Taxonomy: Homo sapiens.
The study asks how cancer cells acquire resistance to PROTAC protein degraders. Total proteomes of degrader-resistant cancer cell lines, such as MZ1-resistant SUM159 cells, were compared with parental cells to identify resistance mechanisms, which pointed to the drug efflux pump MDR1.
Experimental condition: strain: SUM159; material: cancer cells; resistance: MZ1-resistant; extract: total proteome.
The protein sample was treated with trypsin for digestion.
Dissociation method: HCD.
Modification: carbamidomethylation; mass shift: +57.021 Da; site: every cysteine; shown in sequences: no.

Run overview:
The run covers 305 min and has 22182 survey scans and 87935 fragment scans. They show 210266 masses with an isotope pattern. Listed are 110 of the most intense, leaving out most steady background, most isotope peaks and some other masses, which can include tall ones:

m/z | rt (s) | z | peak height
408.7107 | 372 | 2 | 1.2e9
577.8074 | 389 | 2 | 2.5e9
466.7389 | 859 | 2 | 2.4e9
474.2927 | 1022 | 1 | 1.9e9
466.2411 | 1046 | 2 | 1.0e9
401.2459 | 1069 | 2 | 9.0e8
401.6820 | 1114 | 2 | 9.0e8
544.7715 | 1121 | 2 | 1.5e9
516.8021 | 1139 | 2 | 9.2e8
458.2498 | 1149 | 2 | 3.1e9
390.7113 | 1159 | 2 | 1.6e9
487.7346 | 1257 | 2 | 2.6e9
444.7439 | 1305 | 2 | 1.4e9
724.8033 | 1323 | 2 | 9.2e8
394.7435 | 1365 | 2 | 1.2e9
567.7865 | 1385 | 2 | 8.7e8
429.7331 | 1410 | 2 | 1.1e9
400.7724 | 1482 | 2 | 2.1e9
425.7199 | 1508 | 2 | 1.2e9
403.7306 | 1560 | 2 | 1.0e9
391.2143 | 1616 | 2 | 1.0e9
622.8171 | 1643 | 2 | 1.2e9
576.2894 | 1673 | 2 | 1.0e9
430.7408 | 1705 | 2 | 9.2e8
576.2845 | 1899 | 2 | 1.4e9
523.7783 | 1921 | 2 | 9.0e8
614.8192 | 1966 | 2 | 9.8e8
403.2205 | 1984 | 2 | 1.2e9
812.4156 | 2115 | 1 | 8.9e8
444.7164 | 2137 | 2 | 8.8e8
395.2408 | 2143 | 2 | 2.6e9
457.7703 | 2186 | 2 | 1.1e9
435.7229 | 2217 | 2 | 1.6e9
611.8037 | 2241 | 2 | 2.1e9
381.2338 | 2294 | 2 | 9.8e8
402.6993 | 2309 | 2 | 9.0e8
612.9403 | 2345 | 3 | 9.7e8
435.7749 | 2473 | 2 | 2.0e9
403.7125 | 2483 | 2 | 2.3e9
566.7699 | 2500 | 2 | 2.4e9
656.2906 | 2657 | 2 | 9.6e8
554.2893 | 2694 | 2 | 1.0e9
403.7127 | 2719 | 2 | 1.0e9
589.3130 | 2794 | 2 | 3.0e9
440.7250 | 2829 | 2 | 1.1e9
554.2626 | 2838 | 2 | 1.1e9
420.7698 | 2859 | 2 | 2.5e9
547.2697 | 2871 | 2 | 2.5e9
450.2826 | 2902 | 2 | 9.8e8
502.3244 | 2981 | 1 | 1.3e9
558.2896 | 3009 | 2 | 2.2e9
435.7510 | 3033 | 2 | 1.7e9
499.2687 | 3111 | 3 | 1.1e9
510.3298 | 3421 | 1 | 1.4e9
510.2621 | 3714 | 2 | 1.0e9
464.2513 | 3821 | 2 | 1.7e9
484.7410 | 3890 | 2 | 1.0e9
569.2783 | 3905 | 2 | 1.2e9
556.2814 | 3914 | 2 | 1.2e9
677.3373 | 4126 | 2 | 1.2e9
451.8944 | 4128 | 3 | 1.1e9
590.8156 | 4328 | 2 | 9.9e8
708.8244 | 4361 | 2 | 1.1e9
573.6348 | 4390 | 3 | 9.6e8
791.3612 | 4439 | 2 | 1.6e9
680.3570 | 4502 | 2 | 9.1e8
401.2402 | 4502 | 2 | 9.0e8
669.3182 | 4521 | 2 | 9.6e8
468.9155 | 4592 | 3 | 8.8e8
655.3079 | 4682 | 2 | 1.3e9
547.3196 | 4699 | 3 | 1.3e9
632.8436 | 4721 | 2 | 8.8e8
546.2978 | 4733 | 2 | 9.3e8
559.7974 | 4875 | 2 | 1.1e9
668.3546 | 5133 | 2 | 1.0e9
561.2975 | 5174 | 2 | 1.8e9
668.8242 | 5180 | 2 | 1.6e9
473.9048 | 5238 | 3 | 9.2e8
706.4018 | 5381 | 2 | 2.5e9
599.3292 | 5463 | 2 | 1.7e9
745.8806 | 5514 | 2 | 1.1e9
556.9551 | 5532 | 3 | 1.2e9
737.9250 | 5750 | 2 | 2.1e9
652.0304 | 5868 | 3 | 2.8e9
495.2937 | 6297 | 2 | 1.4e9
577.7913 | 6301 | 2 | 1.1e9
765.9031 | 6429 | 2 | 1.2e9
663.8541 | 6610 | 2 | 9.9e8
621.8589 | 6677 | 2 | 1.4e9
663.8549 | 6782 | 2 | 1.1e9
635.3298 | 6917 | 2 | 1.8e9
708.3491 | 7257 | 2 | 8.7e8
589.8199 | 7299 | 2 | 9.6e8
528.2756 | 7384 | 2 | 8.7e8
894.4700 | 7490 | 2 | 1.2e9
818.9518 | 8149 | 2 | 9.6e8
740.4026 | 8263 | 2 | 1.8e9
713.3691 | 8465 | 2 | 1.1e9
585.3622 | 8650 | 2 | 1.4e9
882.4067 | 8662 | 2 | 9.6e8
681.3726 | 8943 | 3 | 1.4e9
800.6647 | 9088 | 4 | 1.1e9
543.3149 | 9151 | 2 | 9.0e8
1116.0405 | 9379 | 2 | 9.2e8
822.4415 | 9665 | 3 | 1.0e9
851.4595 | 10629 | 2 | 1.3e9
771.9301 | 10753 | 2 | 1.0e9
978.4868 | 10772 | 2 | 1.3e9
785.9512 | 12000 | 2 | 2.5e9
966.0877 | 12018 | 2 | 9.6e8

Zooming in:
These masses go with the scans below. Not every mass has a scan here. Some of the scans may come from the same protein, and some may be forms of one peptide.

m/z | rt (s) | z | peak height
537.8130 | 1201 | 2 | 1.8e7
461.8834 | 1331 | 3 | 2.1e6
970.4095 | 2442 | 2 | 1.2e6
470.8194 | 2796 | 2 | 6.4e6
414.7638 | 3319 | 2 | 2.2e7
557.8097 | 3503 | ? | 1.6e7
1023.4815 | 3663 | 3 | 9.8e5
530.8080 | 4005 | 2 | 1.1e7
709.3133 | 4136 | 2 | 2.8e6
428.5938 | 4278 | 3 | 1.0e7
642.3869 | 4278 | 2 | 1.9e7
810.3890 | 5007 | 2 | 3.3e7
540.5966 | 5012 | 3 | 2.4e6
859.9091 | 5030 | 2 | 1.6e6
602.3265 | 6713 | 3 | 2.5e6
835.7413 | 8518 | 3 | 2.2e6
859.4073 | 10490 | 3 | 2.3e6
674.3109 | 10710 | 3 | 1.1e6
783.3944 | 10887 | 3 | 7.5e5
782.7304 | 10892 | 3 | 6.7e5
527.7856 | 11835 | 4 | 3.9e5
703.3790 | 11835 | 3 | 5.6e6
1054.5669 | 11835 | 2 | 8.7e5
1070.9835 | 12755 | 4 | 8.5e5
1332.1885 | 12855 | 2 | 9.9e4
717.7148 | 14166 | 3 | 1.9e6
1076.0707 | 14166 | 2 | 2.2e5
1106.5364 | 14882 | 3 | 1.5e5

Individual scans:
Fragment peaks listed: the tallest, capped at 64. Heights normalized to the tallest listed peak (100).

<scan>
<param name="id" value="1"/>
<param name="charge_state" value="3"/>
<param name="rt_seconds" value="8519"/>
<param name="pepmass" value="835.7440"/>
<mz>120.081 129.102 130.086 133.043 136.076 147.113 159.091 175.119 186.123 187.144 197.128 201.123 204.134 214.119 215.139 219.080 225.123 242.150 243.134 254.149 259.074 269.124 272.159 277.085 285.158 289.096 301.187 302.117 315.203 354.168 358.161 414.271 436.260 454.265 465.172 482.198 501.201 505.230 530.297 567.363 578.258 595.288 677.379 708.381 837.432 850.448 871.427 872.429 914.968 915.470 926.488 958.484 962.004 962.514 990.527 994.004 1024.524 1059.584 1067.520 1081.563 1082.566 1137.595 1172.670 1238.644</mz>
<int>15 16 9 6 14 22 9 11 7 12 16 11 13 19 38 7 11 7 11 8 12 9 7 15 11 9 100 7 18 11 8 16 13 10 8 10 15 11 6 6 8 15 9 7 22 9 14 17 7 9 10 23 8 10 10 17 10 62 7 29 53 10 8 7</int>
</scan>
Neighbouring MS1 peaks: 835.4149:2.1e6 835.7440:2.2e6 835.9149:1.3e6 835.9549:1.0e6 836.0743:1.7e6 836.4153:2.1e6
Peptide call: EIEM[Oxidation]ASEERPPAQALEIMM[Oxidation]GLK - 0.55; alternatively EIEM[Oxidation]ASEERPPAQALEIM[Oxidation]MGLK - 0.35
The fragments leave the site open.
Fragment matches, taking the likeliest candidate: 147.11 [y1+]; 595.29 [y5+]; 708.38 [y6+]; 850.45 [y15++]; 914.97 [y16++]; 958.48 [y17++]; 994.00 [y18++]; 1067.52 [y19++]; 243.13 [b2+]; 129.10 [y1-H2O+]; 130.09 [y1-NH3+]; 926.49 [y17-CH4SO++]; 962.00 [y18-CH4SO++]; 225.12 [b2-H2O+]; 354.17 [b3-H2O+]; 501.20 [b4-H2O+]; 215.14 [a2+]; 915.47 [y16++ iso1]; 962.51 [y18-CH4SO++ iso1]

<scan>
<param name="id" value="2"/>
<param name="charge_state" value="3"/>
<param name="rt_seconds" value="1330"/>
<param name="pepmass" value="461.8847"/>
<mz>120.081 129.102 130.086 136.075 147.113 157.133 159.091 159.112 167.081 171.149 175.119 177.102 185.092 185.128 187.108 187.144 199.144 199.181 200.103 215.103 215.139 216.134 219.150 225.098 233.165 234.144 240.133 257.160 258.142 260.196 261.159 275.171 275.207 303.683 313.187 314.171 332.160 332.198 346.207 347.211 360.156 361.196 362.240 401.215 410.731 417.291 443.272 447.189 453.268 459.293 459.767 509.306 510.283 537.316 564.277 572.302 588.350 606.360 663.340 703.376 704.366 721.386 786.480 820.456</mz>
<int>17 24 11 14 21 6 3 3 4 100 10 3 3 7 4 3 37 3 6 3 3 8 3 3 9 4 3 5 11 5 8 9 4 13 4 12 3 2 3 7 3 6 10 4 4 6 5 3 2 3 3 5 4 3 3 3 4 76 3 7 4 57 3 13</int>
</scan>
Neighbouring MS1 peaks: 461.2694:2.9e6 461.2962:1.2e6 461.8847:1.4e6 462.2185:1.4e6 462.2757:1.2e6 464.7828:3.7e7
Peptide call: EEKM[Oxidation]EDIFAQK - 0.90
Fragment matches: 147.11 [y1+]; 275.17 [y2+]; 346.21 [y3+]; 606.36 [y5+]; 303.68 [y5++]; 721.39 [y6+]; 361.20 [y6++]; 129.10 [y1-H2O+]; 130.09 [y1-NH3+]; 257.16 [y2-H2O+]; 258.14 [y2-NH3+]; 703.38 [y6-H2O+]; 704.37 [y6-NH3+]; 185.09 [b3-H2O++]; 332.20 [int IFA]; 120.08 [immonium F]

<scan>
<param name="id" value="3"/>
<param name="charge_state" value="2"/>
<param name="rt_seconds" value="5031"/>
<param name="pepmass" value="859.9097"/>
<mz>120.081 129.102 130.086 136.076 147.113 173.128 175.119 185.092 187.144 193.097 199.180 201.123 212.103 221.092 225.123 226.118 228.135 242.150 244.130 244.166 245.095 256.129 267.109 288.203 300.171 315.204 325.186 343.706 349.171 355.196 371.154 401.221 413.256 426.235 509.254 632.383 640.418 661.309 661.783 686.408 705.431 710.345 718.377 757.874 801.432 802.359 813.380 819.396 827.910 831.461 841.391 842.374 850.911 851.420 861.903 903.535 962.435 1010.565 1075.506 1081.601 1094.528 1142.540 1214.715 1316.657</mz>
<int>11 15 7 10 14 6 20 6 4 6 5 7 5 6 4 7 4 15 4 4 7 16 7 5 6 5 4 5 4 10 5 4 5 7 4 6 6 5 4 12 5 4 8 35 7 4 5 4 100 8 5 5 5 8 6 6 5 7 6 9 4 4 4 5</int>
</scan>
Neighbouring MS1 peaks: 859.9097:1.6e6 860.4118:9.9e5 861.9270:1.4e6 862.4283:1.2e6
Peptide call: [Acetyl]-AAAVAM[Oxidation]ETDDAGNRLR - 0.99
Fragment matches: 175.12 [y1+]; 288.20 [y2+]; 686.41 [y6+]; 801.43 [y7+]; 509.25 [y9++]; 185.09 [b2+]; 256.13 [b3+]; 355.20 [b4+]; 426.24 [b5+]; 228.14 [a3+]; 827.91 [prec-CH4SO++]; 850.91 [prec-H2O++]; 851.42 [prec-H2O++ iso1]

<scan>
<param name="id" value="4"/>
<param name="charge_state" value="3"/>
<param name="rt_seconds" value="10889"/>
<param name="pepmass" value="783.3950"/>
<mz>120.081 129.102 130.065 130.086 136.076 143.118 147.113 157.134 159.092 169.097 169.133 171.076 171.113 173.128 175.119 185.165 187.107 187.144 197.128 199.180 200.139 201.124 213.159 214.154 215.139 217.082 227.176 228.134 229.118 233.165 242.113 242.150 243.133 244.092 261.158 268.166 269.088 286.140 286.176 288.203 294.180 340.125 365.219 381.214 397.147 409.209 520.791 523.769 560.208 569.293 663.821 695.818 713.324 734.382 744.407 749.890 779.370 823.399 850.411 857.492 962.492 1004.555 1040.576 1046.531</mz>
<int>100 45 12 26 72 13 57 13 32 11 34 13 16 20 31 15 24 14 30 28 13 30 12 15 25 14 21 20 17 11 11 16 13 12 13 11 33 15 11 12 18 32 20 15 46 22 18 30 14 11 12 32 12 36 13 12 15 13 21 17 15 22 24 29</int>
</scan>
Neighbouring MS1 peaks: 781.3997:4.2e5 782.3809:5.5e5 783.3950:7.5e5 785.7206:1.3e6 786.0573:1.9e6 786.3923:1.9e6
Peptide call: STAPVM[Oxidation]DLLGLDAPVACSIANSK at M+2 - 0.60
Fragment matches: 147.11 [y1+]; 779.37 [y7+]; 850.41 [y8+]; 1046.53 [y10+]; 523.77 [y10++]; 129.10 [y1-H2O+]; 130.09 [y1-NH3+]; 171.08 [b2-H2O+]; 242.11 [b3-H2O+]

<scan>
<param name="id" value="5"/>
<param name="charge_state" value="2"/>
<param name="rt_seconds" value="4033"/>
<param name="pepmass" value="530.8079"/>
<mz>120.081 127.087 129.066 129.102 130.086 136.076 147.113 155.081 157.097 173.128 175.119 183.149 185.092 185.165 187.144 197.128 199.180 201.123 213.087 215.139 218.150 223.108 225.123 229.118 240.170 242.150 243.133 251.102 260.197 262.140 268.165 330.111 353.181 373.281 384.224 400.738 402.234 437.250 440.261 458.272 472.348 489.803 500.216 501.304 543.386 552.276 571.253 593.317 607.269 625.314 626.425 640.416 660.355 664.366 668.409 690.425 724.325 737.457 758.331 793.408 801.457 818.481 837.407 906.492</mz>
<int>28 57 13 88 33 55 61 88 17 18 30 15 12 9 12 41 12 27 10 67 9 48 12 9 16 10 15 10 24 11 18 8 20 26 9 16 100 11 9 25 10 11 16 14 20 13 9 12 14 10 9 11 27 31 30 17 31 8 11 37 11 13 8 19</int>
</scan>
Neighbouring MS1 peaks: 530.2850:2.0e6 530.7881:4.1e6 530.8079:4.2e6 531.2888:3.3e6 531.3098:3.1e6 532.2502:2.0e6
Peptide call: EIQM[Oxidation]AVLLK - 0.99
Fragment matches: 147.11 [y1+]; 260.20 [y2+]; 373.28 [y3+]; 472.35 [y4+]; 543.39 [y5+]; 690.43 [y6+]; 818.48 [y7+]; 243.13 [b2+]; 129.10 [y1-H2O+]; 130.09 [y1-NH3+]; 626.43 [y6-CH4SO+]; 801.46 [y7-NH3+]; 225.12 [b2-H2O+]; 353.18 [b3-H2O+]; 500.22 [b4-H2O+]; 571.25 [b5-H2O+]; 215.14 [a2+]
Apparently also in the isolation window: GPLEYVPSAK (2+, m/z 530.79): 155.08 [b2+]; 218.15 [y2+]; 268.17 [b3+]; 402.23 [y4+]; 501.30 [y5+]; 664.37 [y6+]; 793.41 [y7+]; 906.49 [y8+]

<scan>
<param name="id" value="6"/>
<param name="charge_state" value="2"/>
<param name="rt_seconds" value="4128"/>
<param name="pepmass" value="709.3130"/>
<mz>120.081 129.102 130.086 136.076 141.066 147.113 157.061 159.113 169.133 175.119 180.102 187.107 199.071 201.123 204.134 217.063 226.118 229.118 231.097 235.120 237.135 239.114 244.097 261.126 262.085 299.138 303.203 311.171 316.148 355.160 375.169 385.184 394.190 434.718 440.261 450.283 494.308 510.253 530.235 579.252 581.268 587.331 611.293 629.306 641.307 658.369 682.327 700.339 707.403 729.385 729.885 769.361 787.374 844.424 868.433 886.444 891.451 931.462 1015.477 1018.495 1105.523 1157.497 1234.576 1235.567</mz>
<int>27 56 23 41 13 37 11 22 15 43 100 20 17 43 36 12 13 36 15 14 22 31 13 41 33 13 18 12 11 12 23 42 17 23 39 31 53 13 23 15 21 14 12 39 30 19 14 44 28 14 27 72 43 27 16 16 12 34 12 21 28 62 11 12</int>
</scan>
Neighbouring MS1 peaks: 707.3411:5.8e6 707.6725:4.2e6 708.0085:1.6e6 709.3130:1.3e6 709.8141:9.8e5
Peptide call: IM[Oxidation]PEEEYSEFK - 0.90
Fragment matches: 147.11 [y1+]; 510.25 [y4+]; 1157.50 [y9+]; 579.25 [y9++]; 261.13 [b2+]; 129.10 [y1-H2O+]; 130.09 [y1-NH3+]; 120.08 [immonium F]; 136.08 [immonium Y]

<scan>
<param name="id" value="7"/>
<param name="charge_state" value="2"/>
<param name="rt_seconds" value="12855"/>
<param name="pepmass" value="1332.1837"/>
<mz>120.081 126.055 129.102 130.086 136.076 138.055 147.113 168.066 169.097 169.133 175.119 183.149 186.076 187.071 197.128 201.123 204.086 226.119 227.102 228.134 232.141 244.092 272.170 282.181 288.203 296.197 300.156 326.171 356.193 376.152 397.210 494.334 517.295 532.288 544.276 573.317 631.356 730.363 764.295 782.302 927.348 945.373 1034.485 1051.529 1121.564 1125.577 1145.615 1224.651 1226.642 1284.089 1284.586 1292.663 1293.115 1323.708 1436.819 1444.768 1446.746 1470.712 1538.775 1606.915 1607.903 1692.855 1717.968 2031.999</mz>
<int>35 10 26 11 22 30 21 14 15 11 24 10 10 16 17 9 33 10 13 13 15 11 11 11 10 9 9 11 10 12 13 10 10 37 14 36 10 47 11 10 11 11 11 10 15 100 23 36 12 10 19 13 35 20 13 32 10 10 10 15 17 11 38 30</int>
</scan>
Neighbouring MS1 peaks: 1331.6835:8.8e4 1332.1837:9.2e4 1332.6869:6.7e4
Peptide call: YELCDTYPALLVVPANIPDEELK at M+1 - 0.90
Fragment matches: 147.11 [y1+]; 730.36 [y6+]; 1125.58 [y10+]; 1224.65 [y11+]; 1323.71 [y12+]; 1436.82 [y13+]; 1717.97 [y16+]; 782.30 [b6+]; 945.37 [b7+]; 129.10 [y1-H2O+]; 130.09 [y1-NH3+]; 764.30 [b6-H2O+]; 927.35 [b7-H2O+]; 282.18 [int PAL]; 296.20 [int VVP]; 326.17 [int IPD]; 494.33 [int PALLV]; 136.08 [immonium Y]

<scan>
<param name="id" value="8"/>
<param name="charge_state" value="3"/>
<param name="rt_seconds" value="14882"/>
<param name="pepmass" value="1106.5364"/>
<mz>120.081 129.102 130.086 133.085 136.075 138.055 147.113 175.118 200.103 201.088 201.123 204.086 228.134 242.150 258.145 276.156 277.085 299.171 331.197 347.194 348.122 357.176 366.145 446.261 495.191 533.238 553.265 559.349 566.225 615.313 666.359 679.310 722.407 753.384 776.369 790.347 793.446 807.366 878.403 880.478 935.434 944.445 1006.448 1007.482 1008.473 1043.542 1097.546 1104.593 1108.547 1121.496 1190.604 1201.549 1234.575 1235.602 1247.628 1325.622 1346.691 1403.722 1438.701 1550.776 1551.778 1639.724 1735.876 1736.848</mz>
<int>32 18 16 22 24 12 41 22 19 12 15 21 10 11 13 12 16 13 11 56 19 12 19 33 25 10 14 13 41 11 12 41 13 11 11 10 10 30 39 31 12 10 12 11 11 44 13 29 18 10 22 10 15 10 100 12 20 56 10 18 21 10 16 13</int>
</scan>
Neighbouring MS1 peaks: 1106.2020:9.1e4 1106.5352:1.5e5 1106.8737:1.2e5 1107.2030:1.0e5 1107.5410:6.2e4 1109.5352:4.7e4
Peptide call: AFMEALQ[Deamidated]AGADISMIGQFGVSFYSAYLVAEK at M+2 - 0.35; alternatively AFMEALQAGADISMIGQFGVSFYSAYLVAEK at M+3 - 0.30; alternatively AFMEALQAGADISMIGQ[Deamidated]FGVSFYSAYLVAEK at M+2 - 0.25
Either deamidation, or the instrument picked a heavier isotope.
Fragment matches, taking the likeliest candidate: 147.11 [y1+]; 276.16 [y2+]; 347.19 [y3+]; 446.26 [y4+]; 559.35 [y5+]; 722.41 [y6+]; 793.45 [y7+]; 880.48 [y8+]; 1043.54 [y9+]; 1190.60 [y10+]; 129.10 [y1-H2O+]; 130.09 [y1-NH3+]; 258.15 [y2-H2O+]; 1201.55 [b12-H2O+]; 200.10 [int AGA]; 299.17 [int IGQ]; 357.18 [int GADI]; 120.08 [immonium F]; 136.08 [immonium Y]

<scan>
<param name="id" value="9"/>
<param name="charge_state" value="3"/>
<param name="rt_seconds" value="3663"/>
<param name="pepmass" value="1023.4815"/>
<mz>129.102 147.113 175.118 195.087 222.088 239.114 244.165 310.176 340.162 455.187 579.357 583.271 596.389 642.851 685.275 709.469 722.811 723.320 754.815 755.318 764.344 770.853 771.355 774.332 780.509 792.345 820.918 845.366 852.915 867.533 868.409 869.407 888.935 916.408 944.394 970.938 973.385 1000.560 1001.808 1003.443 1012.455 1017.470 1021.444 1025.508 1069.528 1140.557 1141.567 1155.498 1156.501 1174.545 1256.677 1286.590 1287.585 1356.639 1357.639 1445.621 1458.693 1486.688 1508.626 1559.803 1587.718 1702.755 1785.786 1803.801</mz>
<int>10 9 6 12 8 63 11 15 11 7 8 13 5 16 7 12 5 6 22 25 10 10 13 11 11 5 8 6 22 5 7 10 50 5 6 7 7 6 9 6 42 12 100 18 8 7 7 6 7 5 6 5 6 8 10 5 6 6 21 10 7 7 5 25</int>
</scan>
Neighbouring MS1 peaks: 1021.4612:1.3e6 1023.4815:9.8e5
Peptide call: RLAALALASSENSSSTPEECEEM[Oxidation]SEKPK at M+1 - 0.90
Fragment matches: 147.11 [y1+]; 244.17 [y2+]; 1508.63 [y12+]; 754.82 [y12++]; 596.39 [b6+]; 709.47 [b7+]; 780.51 [b8+]; 867.53 [b9+]; 642.85 [b13++]; 1559.80 [b16+]; 129.10 [y1-H2O+]; 722.81 [y12-CH4SO++]; 579.36 [b6-NH3+]; 1001.81 [prec-CH4SO+++]; 1017.47 [prec-NH3+++]; 755.32 [y12++ iso1]

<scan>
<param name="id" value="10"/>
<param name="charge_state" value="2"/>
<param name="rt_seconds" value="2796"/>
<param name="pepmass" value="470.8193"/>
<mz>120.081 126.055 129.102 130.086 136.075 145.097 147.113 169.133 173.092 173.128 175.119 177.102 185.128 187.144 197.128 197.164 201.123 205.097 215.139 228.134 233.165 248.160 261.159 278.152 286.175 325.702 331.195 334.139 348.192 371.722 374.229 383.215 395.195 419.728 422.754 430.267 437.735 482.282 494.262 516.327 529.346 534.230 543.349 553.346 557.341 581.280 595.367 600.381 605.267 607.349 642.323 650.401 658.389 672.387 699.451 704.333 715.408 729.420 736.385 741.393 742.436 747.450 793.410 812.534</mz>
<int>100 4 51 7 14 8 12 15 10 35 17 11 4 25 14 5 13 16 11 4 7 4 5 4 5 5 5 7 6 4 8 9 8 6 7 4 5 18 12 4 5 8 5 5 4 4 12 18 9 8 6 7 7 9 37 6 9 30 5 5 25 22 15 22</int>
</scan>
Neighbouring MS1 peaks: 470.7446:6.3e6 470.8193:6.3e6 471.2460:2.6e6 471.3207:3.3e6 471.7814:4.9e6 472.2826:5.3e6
Peptide call: KLVALQLR - 0.90
Fragment matches: 175.12 [y1+]; 529.35 [y4+]; 600.38 [y5+]; 699.45 [y6+]; 812.53 [y7+]
Apparently also in the isolation window: FGELVM[Oxidation]TK (2+, m/z 470.74): 147.11 [y1+]; 205.10 [b2+]; 248.16 [y2+]; 334.14 [b3+]; 395.20 [y3+]; 494.26 [y4+]; 607.35 [y5+]; 736.39 [y6+]; 793.41 [y7+]

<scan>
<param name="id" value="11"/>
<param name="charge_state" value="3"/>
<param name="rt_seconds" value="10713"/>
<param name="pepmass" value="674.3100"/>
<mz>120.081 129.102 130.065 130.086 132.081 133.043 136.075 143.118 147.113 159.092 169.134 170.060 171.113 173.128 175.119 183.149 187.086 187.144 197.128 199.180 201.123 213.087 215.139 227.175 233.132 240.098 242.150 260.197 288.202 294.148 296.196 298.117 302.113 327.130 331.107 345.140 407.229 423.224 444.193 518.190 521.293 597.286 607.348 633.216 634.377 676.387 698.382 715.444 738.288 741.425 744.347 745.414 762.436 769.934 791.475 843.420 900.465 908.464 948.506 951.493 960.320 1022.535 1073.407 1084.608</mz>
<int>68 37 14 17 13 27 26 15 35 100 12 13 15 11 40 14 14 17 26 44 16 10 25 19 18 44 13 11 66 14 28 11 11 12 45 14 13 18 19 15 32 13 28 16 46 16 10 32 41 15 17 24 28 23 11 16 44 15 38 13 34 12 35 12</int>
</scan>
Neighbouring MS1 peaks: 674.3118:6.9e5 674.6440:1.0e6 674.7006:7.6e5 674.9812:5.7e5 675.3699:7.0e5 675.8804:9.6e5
Peptide call: DPTGM[Oxidation]DPDDIWQLSSSLK - 0.99
Fragment matches: 147.11 [y1+]; 260.20 [y2+]; 521.29 [y5+]; 634.38 [y6+]; 762.44 [y7+]; 948.51 [y8+]; 213.09 [b2+]; 518.19 [b5+]; 633.22 [b6+]; 960.32 [b9+]; 1073.41 [b10+]; 129.10 [y1-H2O+]; 130.09 [y1-NH3+]; 745.41 [y7-NH3+]; 159.09 [immonium W]

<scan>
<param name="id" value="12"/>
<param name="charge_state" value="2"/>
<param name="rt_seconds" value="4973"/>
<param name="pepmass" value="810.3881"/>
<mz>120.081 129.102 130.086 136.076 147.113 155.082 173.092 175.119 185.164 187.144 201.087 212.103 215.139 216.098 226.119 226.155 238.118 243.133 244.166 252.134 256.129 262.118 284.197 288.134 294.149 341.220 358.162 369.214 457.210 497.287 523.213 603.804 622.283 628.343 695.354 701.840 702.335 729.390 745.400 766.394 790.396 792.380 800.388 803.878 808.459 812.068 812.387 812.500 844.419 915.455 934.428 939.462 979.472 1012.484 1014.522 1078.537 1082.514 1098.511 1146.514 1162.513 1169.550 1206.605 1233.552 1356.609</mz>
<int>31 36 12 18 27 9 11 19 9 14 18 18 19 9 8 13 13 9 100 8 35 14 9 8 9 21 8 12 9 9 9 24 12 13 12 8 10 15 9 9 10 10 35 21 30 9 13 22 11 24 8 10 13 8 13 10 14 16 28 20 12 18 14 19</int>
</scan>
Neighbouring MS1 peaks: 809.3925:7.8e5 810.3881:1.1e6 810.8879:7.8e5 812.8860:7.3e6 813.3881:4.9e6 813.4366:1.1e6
Peptide call: ATTLASTLM[Oxidation]EQYM[Oxidation]K - 0.90
Fragment matches: 147.11 [y1+]; 294.15 [y2+]; 457.21 [y3+]; 1162.51 [y9+]; 1233.55 [y10+]; 173.09 [b2+]; 129.10 [y1-H2O+]; 130.09 [y1-NH3+]; 1098.51 [y9-CH4SO+]; 1169.55 [y10-CH4SO+]; 155.08 [b2-H2O+]; 256.13 [b3-H2O+]; 369.21 [b4-H2O+]; 136.08 [immonium Y]

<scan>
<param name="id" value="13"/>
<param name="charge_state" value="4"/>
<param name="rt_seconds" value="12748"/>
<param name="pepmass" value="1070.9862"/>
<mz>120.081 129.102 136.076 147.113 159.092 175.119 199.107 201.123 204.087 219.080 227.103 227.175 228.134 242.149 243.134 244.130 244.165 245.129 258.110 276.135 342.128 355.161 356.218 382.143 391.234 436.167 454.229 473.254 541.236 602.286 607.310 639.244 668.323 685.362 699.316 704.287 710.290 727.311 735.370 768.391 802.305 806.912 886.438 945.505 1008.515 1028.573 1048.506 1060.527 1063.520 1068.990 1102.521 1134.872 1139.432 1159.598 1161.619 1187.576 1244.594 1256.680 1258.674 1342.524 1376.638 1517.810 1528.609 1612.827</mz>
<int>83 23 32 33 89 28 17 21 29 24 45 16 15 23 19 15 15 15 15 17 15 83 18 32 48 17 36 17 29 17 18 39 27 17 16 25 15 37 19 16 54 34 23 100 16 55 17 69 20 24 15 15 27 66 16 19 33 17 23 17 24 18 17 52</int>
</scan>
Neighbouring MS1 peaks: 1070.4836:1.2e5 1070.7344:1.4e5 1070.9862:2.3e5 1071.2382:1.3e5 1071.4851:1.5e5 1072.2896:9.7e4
Peptide call: M[Oxidation]AYQEYPNSQNWPEDTNFCFQPEQVVDPIQTDPFK at M+2 - 0.65; alternatively M[Oxidation]AYQEYPNSQNWPEDTN[Deamidated]FCFQPEQVVDPIQTDPFK at M+1 - 0.15
Either deamidation, or the instrument picked a heavier isotope.
Fragment matches, taking the likeliest candidate: 147.11 [y1+]; 391.23 [y3+]; 607.31 [y5+]; 735.37 [y6+]; 945.51 [y8+]; 473.25 [y8++]; 1060.53 [y9+]; 1159.60 [y10+]; 1258.67 [y11+]; 1612.83 [y14+]; 806.91 [y14++]; 219.08 [b2+]; 382.14 [b3+]; 639.24 [b5+]; 802.31 [b6+]; 1342.52 [b11+]; 1528.61 [b12+]; 129.10 [y1-H2O+]; 685.36 [y12-NH3++]; 199.11 [int PE-CO]; 227.10 [int PE]; 228.13 [int QV]; 242.15 [int IQ]; 245.13 [int PF]; 258.11 [int QE]; 276.14 [int FQ]; 342.13 [int PED]; 355.16 [int QPE]; 436.17 [int CFQ]; 454.23 [int PEQV]; 541.24 [int PNSQN]; 668.32 [int PEQVVD]; 704.29 [int PEDTNF]; 120.08 [immonium F]; 136.08 [immonium Y]; 159.09 [immonium W]

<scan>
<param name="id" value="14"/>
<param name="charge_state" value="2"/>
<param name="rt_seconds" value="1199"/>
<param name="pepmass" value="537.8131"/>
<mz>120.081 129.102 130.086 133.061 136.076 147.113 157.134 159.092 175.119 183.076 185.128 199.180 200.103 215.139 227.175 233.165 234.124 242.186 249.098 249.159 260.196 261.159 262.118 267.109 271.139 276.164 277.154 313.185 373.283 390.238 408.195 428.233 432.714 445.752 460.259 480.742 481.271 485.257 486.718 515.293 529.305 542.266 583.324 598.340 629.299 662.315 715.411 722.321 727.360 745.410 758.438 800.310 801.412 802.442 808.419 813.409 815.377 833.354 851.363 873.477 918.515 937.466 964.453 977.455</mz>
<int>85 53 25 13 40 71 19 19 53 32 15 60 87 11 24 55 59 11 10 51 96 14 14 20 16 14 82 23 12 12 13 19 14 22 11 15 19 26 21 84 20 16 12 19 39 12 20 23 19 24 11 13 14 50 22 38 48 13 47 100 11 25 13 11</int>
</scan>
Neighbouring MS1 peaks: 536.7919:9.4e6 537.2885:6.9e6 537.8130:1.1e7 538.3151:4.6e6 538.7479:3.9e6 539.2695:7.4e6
Peptide call: LAQFIGNRR - 0.99
Fragment matches: 175.12 [y1+]; 445.75 [y7++]; 481.27 [y8++]; 185.13 [b2+]; 313.19 [b3+]; 460.26 [b4+]; 428.23 [y3-NH3+]; 485.26 [y4-NH3+]; 598.34 [y5-NH3+]; 745.41 [y6-NH3+]; 873.48 [y7-NH3+]; 157.13 [a2+]; 529.31 [prec-NH3++]; 120.08 [immonium F]
Apparently also in the isolation window: AQASSIPVGSR (2+, m/z 536.79): 200.10 [b2+]; 271.14 [b3+]; 515.29 [y5+]; 715.41 [y7+]; 802.44 [y8+]

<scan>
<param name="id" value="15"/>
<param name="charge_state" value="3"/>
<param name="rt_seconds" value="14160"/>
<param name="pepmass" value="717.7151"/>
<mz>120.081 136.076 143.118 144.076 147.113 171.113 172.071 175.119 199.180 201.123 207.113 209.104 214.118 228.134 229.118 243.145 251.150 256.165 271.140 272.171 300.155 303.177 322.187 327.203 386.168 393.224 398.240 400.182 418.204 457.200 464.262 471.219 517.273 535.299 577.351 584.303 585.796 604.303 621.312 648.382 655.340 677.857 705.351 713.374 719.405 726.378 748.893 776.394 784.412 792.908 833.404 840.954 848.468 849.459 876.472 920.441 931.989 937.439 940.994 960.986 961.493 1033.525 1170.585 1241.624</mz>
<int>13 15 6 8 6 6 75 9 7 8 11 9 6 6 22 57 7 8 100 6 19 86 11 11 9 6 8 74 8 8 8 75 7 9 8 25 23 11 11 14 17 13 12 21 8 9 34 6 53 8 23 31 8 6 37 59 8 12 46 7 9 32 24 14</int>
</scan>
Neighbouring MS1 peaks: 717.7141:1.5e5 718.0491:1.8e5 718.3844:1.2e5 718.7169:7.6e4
Peptide call: [Carbamyl]-GAVEALAAALAHISGATSVDQR - 0.90
Fragment matches: 175.12 [y1+]; 303.18 [y2+]; 418.20 [y3+]; 517.27 [y4+]; 604.30 [y5+]; 705.35 [y6+]; 776.39 [y7+]; 833.40 [y8+]; 920.44 [y9+]; 1033.53 [y10+]; 1170.59 [y11+]; 585.80 [y11++]; 1241.62 [y12+]; 621.31 [y12++]; 677.86 [y13++]; 713.37 [y14++]; 748.89 [y15++]; 784.41 [y16++]; 840.95 [y17++]; 876.47 [y18++]; 940.99 [y19++]; 172.07 [b2+]; 271.14 [b3+]; 400.18 [b4+]; 471.22 [b5+]; 584.30 [b6+]; 655.34 [b7+]; 726.38 [b8+]; 931.99 [y19-H2O++]; 144.08 [a2+]; 243.15 [a3+]; 143.12 [int AV-CO]; 171.11 [int AV]; 201.12 [int IS]; 209.10 [int AH]; 214.12 [int AAA]; 229.12 [int VE]; 251.15 [int HI]; 256.17 [int ALA]; 300.16 [int AVE]; 322.19 [int LAH]; 327.20 [int ALAA]; 393.22 [int ALAH]

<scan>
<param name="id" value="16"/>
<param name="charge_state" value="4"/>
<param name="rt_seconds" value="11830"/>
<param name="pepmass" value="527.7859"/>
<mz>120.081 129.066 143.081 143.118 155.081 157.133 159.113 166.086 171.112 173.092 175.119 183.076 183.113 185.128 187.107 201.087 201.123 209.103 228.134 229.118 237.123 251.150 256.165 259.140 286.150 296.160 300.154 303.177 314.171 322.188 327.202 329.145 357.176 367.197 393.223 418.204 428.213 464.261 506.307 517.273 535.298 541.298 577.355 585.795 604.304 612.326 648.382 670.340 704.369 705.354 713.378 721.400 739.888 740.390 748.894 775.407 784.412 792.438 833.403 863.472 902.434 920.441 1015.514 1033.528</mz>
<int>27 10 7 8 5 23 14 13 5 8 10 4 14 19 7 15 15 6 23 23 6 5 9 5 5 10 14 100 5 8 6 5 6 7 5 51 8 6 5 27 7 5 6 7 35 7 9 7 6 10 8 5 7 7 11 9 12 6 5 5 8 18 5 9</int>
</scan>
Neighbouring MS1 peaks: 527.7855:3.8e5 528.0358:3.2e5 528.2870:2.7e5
Relative to scan 15, this peptide measures about 43.01 Da lighter. Recurring here: scan 15's y6+, y8+, y9+, y10+, y11++, y14++, y15++ and y16++. Moved by the same mass: that scan's b2+ to 129.07, b3+ to 228.13, b4+ to 357.18, b5+ to 428.21, b6+ to 541.30.
Peptide call: GAVEALAAALAHISGATSVDQR - 0.99
Fragment matches: 175.12 [y1+]; 303.18 [y2+]; 418.20 [y3+]; 517.27 [y4+]; 259.14 [y4++]; 604.30 [y5+]; 705.35 [y6+]; 833.40 [y8+]; 920.44 [y9+]; 1033.53 [y10+]; 585.80 [y11++]; 713.38 [y14++]; 748.89 [y15++]; 784.41 [y16++]; 129.07 [b2+]; 228.13 [b3+]; 357.18 [b4+]; 428.21 [b5+]; 541.30 [b6+]; 286.15 [y2-NH3+]; 902.43 [y9-H2O+]; 1015.51 [y10-H2O+]; 704.37 [y14-H2O++]; 739.89 [y15-H2O++]; 775.41 [y16-H2O++]; 143.08 [int AA]; 143.12 [int AV-CO]; 155.08 [int AT-H2O]; 157.13 [int AL-CO]; 159.11 [int SV-CO]; 171.11 [int AV]; 173.09 [int AT]; 183.08 [int EA-H2O]; 183.11 [int IS-H2O]; 185.13 [int AL]; 187.11 [int SV]; 201.09 [int EA]; 201.12 [int IS]; 209.10 [int AH]; 229.12 [int VE]; 251.15 [int HI]; 256.17 [int ALA]; 296.16 [int EAL-H2O]; 300.15 [int AVE]; 314.17 [int EAL]; 322.19 [int LAH]; 327.20 [int ALAA]; 393.22 [int ALAH]; 740.39 [y15-H2O++ iso1]

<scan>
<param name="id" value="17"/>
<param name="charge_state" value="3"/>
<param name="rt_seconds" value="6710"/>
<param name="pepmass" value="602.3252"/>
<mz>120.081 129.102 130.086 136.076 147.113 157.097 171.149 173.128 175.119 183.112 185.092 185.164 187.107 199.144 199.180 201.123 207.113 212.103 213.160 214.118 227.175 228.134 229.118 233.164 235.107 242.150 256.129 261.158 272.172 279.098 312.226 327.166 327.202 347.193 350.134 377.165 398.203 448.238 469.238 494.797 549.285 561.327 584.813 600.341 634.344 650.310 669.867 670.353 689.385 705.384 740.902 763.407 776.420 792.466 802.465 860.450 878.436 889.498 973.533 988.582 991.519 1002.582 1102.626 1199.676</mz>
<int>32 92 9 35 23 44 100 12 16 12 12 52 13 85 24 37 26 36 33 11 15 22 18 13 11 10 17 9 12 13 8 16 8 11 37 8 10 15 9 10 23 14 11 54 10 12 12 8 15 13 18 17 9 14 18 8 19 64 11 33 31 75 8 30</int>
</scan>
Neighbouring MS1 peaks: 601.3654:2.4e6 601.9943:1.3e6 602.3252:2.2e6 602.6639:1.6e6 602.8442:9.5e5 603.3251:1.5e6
Peptide call: no confident match

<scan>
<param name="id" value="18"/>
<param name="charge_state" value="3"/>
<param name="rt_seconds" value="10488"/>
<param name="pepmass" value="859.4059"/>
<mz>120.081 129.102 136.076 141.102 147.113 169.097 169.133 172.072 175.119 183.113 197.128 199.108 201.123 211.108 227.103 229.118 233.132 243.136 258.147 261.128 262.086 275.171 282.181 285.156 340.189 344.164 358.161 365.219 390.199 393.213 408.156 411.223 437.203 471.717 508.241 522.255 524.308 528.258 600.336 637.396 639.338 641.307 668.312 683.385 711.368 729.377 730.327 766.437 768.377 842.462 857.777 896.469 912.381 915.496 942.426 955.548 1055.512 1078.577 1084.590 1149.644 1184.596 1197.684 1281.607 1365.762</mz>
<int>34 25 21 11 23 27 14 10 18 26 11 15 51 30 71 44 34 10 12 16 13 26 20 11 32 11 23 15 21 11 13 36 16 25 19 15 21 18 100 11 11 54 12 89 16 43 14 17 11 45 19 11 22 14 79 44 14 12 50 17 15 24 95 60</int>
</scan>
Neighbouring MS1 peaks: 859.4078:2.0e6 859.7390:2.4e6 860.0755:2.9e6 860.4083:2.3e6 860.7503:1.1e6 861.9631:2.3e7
Peptide call: M[Oxidation]IM[Oxidation]FLDELGNVPELPDTTEHSR - 0.90
Fragment matches: 175.12 [y1+]; 528.26 [y4+]; 942.43 [y8+]; 471.72 [y8++]; 1055.51 [y9+]; 1281.61 [y11+]; 641.31 [y11++]; 261.13 [b2+]; 668.31 [b5+]; 912.38 [b7+]; 197.13 [b2-CH4SO+]; 344.16 [b3-CH4SO+]; 233.13 [a2+]; 285.16 [int LGN]; 340.19 [int PEL]; 358.16 [int LDE]; 120.08 [immonium F]

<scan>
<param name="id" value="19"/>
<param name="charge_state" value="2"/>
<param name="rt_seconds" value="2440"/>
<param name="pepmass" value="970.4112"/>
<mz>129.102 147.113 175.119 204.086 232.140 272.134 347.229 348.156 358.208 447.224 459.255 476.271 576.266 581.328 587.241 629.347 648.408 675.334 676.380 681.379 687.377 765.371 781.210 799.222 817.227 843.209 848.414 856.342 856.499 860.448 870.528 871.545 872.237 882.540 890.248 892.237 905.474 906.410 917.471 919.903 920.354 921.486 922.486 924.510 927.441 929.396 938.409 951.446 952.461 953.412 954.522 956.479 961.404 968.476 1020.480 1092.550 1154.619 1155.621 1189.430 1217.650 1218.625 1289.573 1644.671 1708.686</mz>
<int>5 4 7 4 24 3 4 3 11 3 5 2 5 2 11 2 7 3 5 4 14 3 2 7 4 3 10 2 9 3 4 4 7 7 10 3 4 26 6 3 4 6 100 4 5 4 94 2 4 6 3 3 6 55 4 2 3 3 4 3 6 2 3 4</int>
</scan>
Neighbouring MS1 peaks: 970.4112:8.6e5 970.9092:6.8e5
Peptide call: RDAEDAM[Oxidation]DAM[Oxidation]DGAVLDGR - 0.90
Fragment matches: 175.12 [y1+]; 232.14 [y2+]; 687.38 [y7+]; 1020.48 [y10+]; 272.13 [b2+]; 587.24 [b5+]; 1708.69 [b16+]; 956.48 [y10-CH4SO+]; 1289.57 [y13-CH4SO+]; 856.34 [b8-CH4SO+]; 1644.67 [b16-CH4SO+]; 938.41 [prec-CH4SO++]; 961.40 [prec-H2O++]

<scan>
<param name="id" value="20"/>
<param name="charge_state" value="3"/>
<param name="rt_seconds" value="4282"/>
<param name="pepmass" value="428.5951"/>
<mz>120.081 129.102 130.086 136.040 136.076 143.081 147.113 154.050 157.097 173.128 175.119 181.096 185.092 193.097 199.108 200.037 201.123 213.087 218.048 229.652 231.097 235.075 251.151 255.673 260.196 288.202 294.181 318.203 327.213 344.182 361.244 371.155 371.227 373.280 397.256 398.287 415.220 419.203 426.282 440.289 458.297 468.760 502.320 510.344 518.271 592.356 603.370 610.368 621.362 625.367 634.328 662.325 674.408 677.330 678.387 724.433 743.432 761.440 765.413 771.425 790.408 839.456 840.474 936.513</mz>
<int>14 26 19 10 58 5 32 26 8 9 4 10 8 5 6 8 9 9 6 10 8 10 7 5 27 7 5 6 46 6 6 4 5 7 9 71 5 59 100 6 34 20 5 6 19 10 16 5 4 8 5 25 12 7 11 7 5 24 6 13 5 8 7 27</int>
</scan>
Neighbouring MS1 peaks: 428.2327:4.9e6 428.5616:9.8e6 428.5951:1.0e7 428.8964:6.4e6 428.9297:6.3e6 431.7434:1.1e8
Peptide call: RIGVPSATEIIK - 0.99
Fragment matches: 147.11 [y1+]; 260.20 [y2+]; 373.28 [y3+]; 502.32 [y4+]; 603.37 [y5+]; 674.41 [y6+]; 761.44 [y7+]; 327.21 [b3+]; 426.28 [b4+]; 610.37 [b6+]; 129.10 [y1-H2O+]; 130.09 [y1-NH3+]; 743.43 [y7-H2O+]; 840.47 [y8-H2O+]; 592.36 [b6-H2O+]; 398.29 [a4+]; 344.18 [int TEI]; 415.22 [int ATEI]
Apparently also in the isolation window: ISM[Oxidation]PDVDLHLK (3+, m/z 428.56): 201.12 [b2+]; 397.26 [y3+]; 625.37 [y5+]; 724.43 [y6+]; 839.46 [y7+]; 936.51 [y8+]

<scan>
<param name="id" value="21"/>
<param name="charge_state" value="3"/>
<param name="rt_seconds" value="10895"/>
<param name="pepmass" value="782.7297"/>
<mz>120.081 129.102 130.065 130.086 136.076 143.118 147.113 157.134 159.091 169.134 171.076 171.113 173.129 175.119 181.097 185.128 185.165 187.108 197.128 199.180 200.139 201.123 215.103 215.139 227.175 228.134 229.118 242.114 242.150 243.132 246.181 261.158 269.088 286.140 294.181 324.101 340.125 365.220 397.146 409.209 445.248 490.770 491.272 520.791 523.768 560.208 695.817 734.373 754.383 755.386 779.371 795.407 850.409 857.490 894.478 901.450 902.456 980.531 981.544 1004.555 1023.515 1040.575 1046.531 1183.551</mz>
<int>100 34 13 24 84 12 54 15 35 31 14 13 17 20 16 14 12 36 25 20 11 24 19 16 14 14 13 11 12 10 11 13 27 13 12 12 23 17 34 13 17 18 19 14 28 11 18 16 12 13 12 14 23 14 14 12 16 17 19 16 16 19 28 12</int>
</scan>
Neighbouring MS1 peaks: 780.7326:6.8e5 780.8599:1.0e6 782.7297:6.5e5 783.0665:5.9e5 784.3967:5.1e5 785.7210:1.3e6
Peptide call: STAPVM[Oxidation]DLLGLDAPVACSIANSK - 0.60
Fragment matches: 147.11 [y1+]; 779.37 [y7+]; 850.41 [y8+]; 1046.53 [y10+]; 523.77 [y10++]; 129.10 [y1-H2O+]; 130.09 [y1-NH3+]; 171.08 [b2-H2O+]; 242.11 [b3-H2O+]

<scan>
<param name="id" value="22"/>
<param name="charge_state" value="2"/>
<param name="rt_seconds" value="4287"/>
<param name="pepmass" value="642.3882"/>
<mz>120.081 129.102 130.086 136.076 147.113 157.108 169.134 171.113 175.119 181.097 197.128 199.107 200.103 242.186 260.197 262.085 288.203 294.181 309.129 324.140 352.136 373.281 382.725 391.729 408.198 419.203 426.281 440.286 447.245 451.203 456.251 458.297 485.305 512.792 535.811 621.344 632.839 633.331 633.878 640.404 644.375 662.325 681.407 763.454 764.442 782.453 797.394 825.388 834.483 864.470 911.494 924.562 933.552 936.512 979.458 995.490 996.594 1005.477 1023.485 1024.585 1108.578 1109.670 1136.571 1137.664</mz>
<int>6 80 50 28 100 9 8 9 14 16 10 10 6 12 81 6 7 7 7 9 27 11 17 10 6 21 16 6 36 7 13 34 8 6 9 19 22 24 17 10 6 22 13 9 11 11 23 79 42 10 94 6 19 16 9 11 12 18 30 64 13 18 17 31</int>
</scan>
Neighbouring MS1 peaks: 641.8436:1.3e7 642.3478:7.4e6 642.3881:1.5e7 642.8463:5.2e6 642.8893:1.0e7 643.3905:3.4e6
Same neutral mass as scan 20, in a different charge state and at about the same time. Recurring here: that scan's b4+, y1+, y2+ and y3+.
Peptide call: RIGVPSATEIIK - 0.99
Fragment matches: 147.11 [y1+]; 260.20 [y2+]; 373.28 [y3+]; 426.28 [b4+]; 681.41 [b7+]; 782.45 [b8+]; 391.73 [b8++]; 911.49 [b9+]; 456.25 [b9++]; 1024.59 [b10+]; 512.79 [b10++]; 1137.66 [b11+]; 129.10 [y1-H2O+]; 130.09 [y1-NH3+]; 242.19 [y2-H2O+]; 764.44 [b8-H2O+]; 382.73 [b8-H2O++]; 447.25 [b9-H2O++]; 1109.67 [a11+]; 633.88 [prec-NH3++]; 169.13 [int VP-CO]; 171.11 [int IG]; 197.13 [int VP]
Apparently also in the isolation window: RFDVSGYPTLK (2+, m/z 641.84): 419.20 [b3+]; 458.30 [y4+]; 662.33 [b6+]; 825.39 [b7+]; 1023.49 [b9+]; 1136.57 [b10+]

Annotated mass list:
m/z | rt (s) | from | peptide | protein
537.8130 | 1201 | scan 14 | LAQFIGNRR | NOP56
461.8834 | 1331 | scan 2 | EEKM[Oxidation]EDIFAQK | PIKFYVE
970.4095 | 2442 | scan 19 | RDAEDAM[Oxidation]DAM[Oxidation]DGAVLDGR | SRSF2
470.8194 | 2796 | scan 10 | KLVALQLR | PSMG2
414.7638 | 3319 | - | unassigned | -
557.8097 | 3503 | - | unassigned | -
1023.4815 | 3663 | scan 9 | RLAALALASSENSSSTPEECEEM[Oxidation]SEKPK at M+1 | NOP56
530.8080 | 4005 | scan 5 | EIQM[Oxidation]AVLLK | PSMG2
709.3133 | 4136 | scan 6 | IM[Oxidation]PEEEYSEFK | RASA1
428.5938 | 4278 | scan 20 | RIGVPSATEIIK | DDX21
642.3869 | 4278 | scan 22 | RIGVPSATEIIK | DDX21
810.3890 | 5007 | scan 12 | ATTLASTLM[Oxidation]EQYM[Oxidation]K | RASA1
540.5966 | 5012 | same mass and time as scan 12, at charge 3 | ATTLASTLM[Oxidation]EQYM[Oxidation]K | RASA1
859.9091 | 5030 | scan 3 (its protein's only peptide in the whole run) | [Acetyl]-AAAVAM[Oxidation]ETDDAGNRLR | MED31 (rests on one peptide)
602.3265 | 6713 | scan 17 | unassigned | -
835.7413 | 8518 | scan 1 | EIEM[Oxidation]ASEERPPAQALEIMM[Oxidation]GLK (site uncertain) | MAP4
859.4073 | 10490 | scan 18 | M[Oxidation]IM[Oxidation]FLDELGNVPELPDTTEHSR | RASA1
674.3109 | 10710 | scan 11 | DPTGM[Oxidation]DPDDIWQLSSSLK | SPCS2
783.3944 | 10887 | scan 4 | STAPVM[Oxidation]DLLGLDAPVACSIANSK at M+2 (uncertain) | SMAP2, if the peptide is right
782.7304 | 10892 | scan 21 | STAPVM[Oxidation]DLLGLDAPVACSIANSK (uncertain) | SMAP2, if the peptide is right
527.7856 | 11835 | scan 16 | GAVEALAAALAHISGATSVDQR | DDX21
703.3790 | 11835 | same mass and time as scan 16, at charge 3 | GAVEALAAALAHISGATSVDQR | DDX21
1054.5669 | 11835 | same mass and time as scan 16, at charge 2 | GAVEALAAALAHISGATSVDQR | DDX21
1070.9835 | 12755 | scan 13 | M[Oxidation]AYQEYPNSQNWPEDTNFCFQPEQVVDPIQTDPFK at M+2 (uncertain) | MAP4
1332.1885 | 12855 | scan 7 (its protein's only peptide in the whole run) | YELCDTYPALLVVPANIPDEELK at M+1 | MTMR2 (rests on one peptide)
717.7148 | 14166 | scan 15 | [Carbamyl]-GAVEALAAALAHISGATSVDQR | DDX21
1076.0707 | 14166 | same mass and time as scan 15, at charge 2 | [Carbamyl]-GAVEALAAALAHISGATSVDQR | DDX21
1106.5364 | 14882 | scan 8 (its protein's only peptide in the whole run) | AFMEALQ[Deamidated]AGADISMIGQFGVSFYSAYLVAEK at M+2 (uncertain) | HSP90AA2P (rests on one peptide)

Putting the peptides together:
- Scans 1 and 13: 2 peptides of Microtubule-associated protein 4 (MAP4, P27816). These scans cover residues 108-142 and 225-246 of its 1152 residues.
- Scans 5 and 10: 2 peptides of Proteasome assembly chaperone 2 (PSMG2, Q969U7). These scans cover residues 84-91 and 198-206 of its 264 residues.
- Scans 6, 12 and 18: 3 peptides of Ras GTPase-activating protein 1 (RASA1, P20936). These scans cover residues 717-727, 790-803 and 967-988 of its 1047 residues.
- Scans 9 and 14: 2 peptides of Nucleolar protein 56 (NOP56, O00567). These scans cover residues 213-221 and 453-480 of its 594 residues.
- Scans 15, 16, 20 and 22: 2 peptides of Nucleolar RNA helicase 2 (DDX21, Q9NR30). These scans cover residues 562-573 and 606-627 of its 783 residues.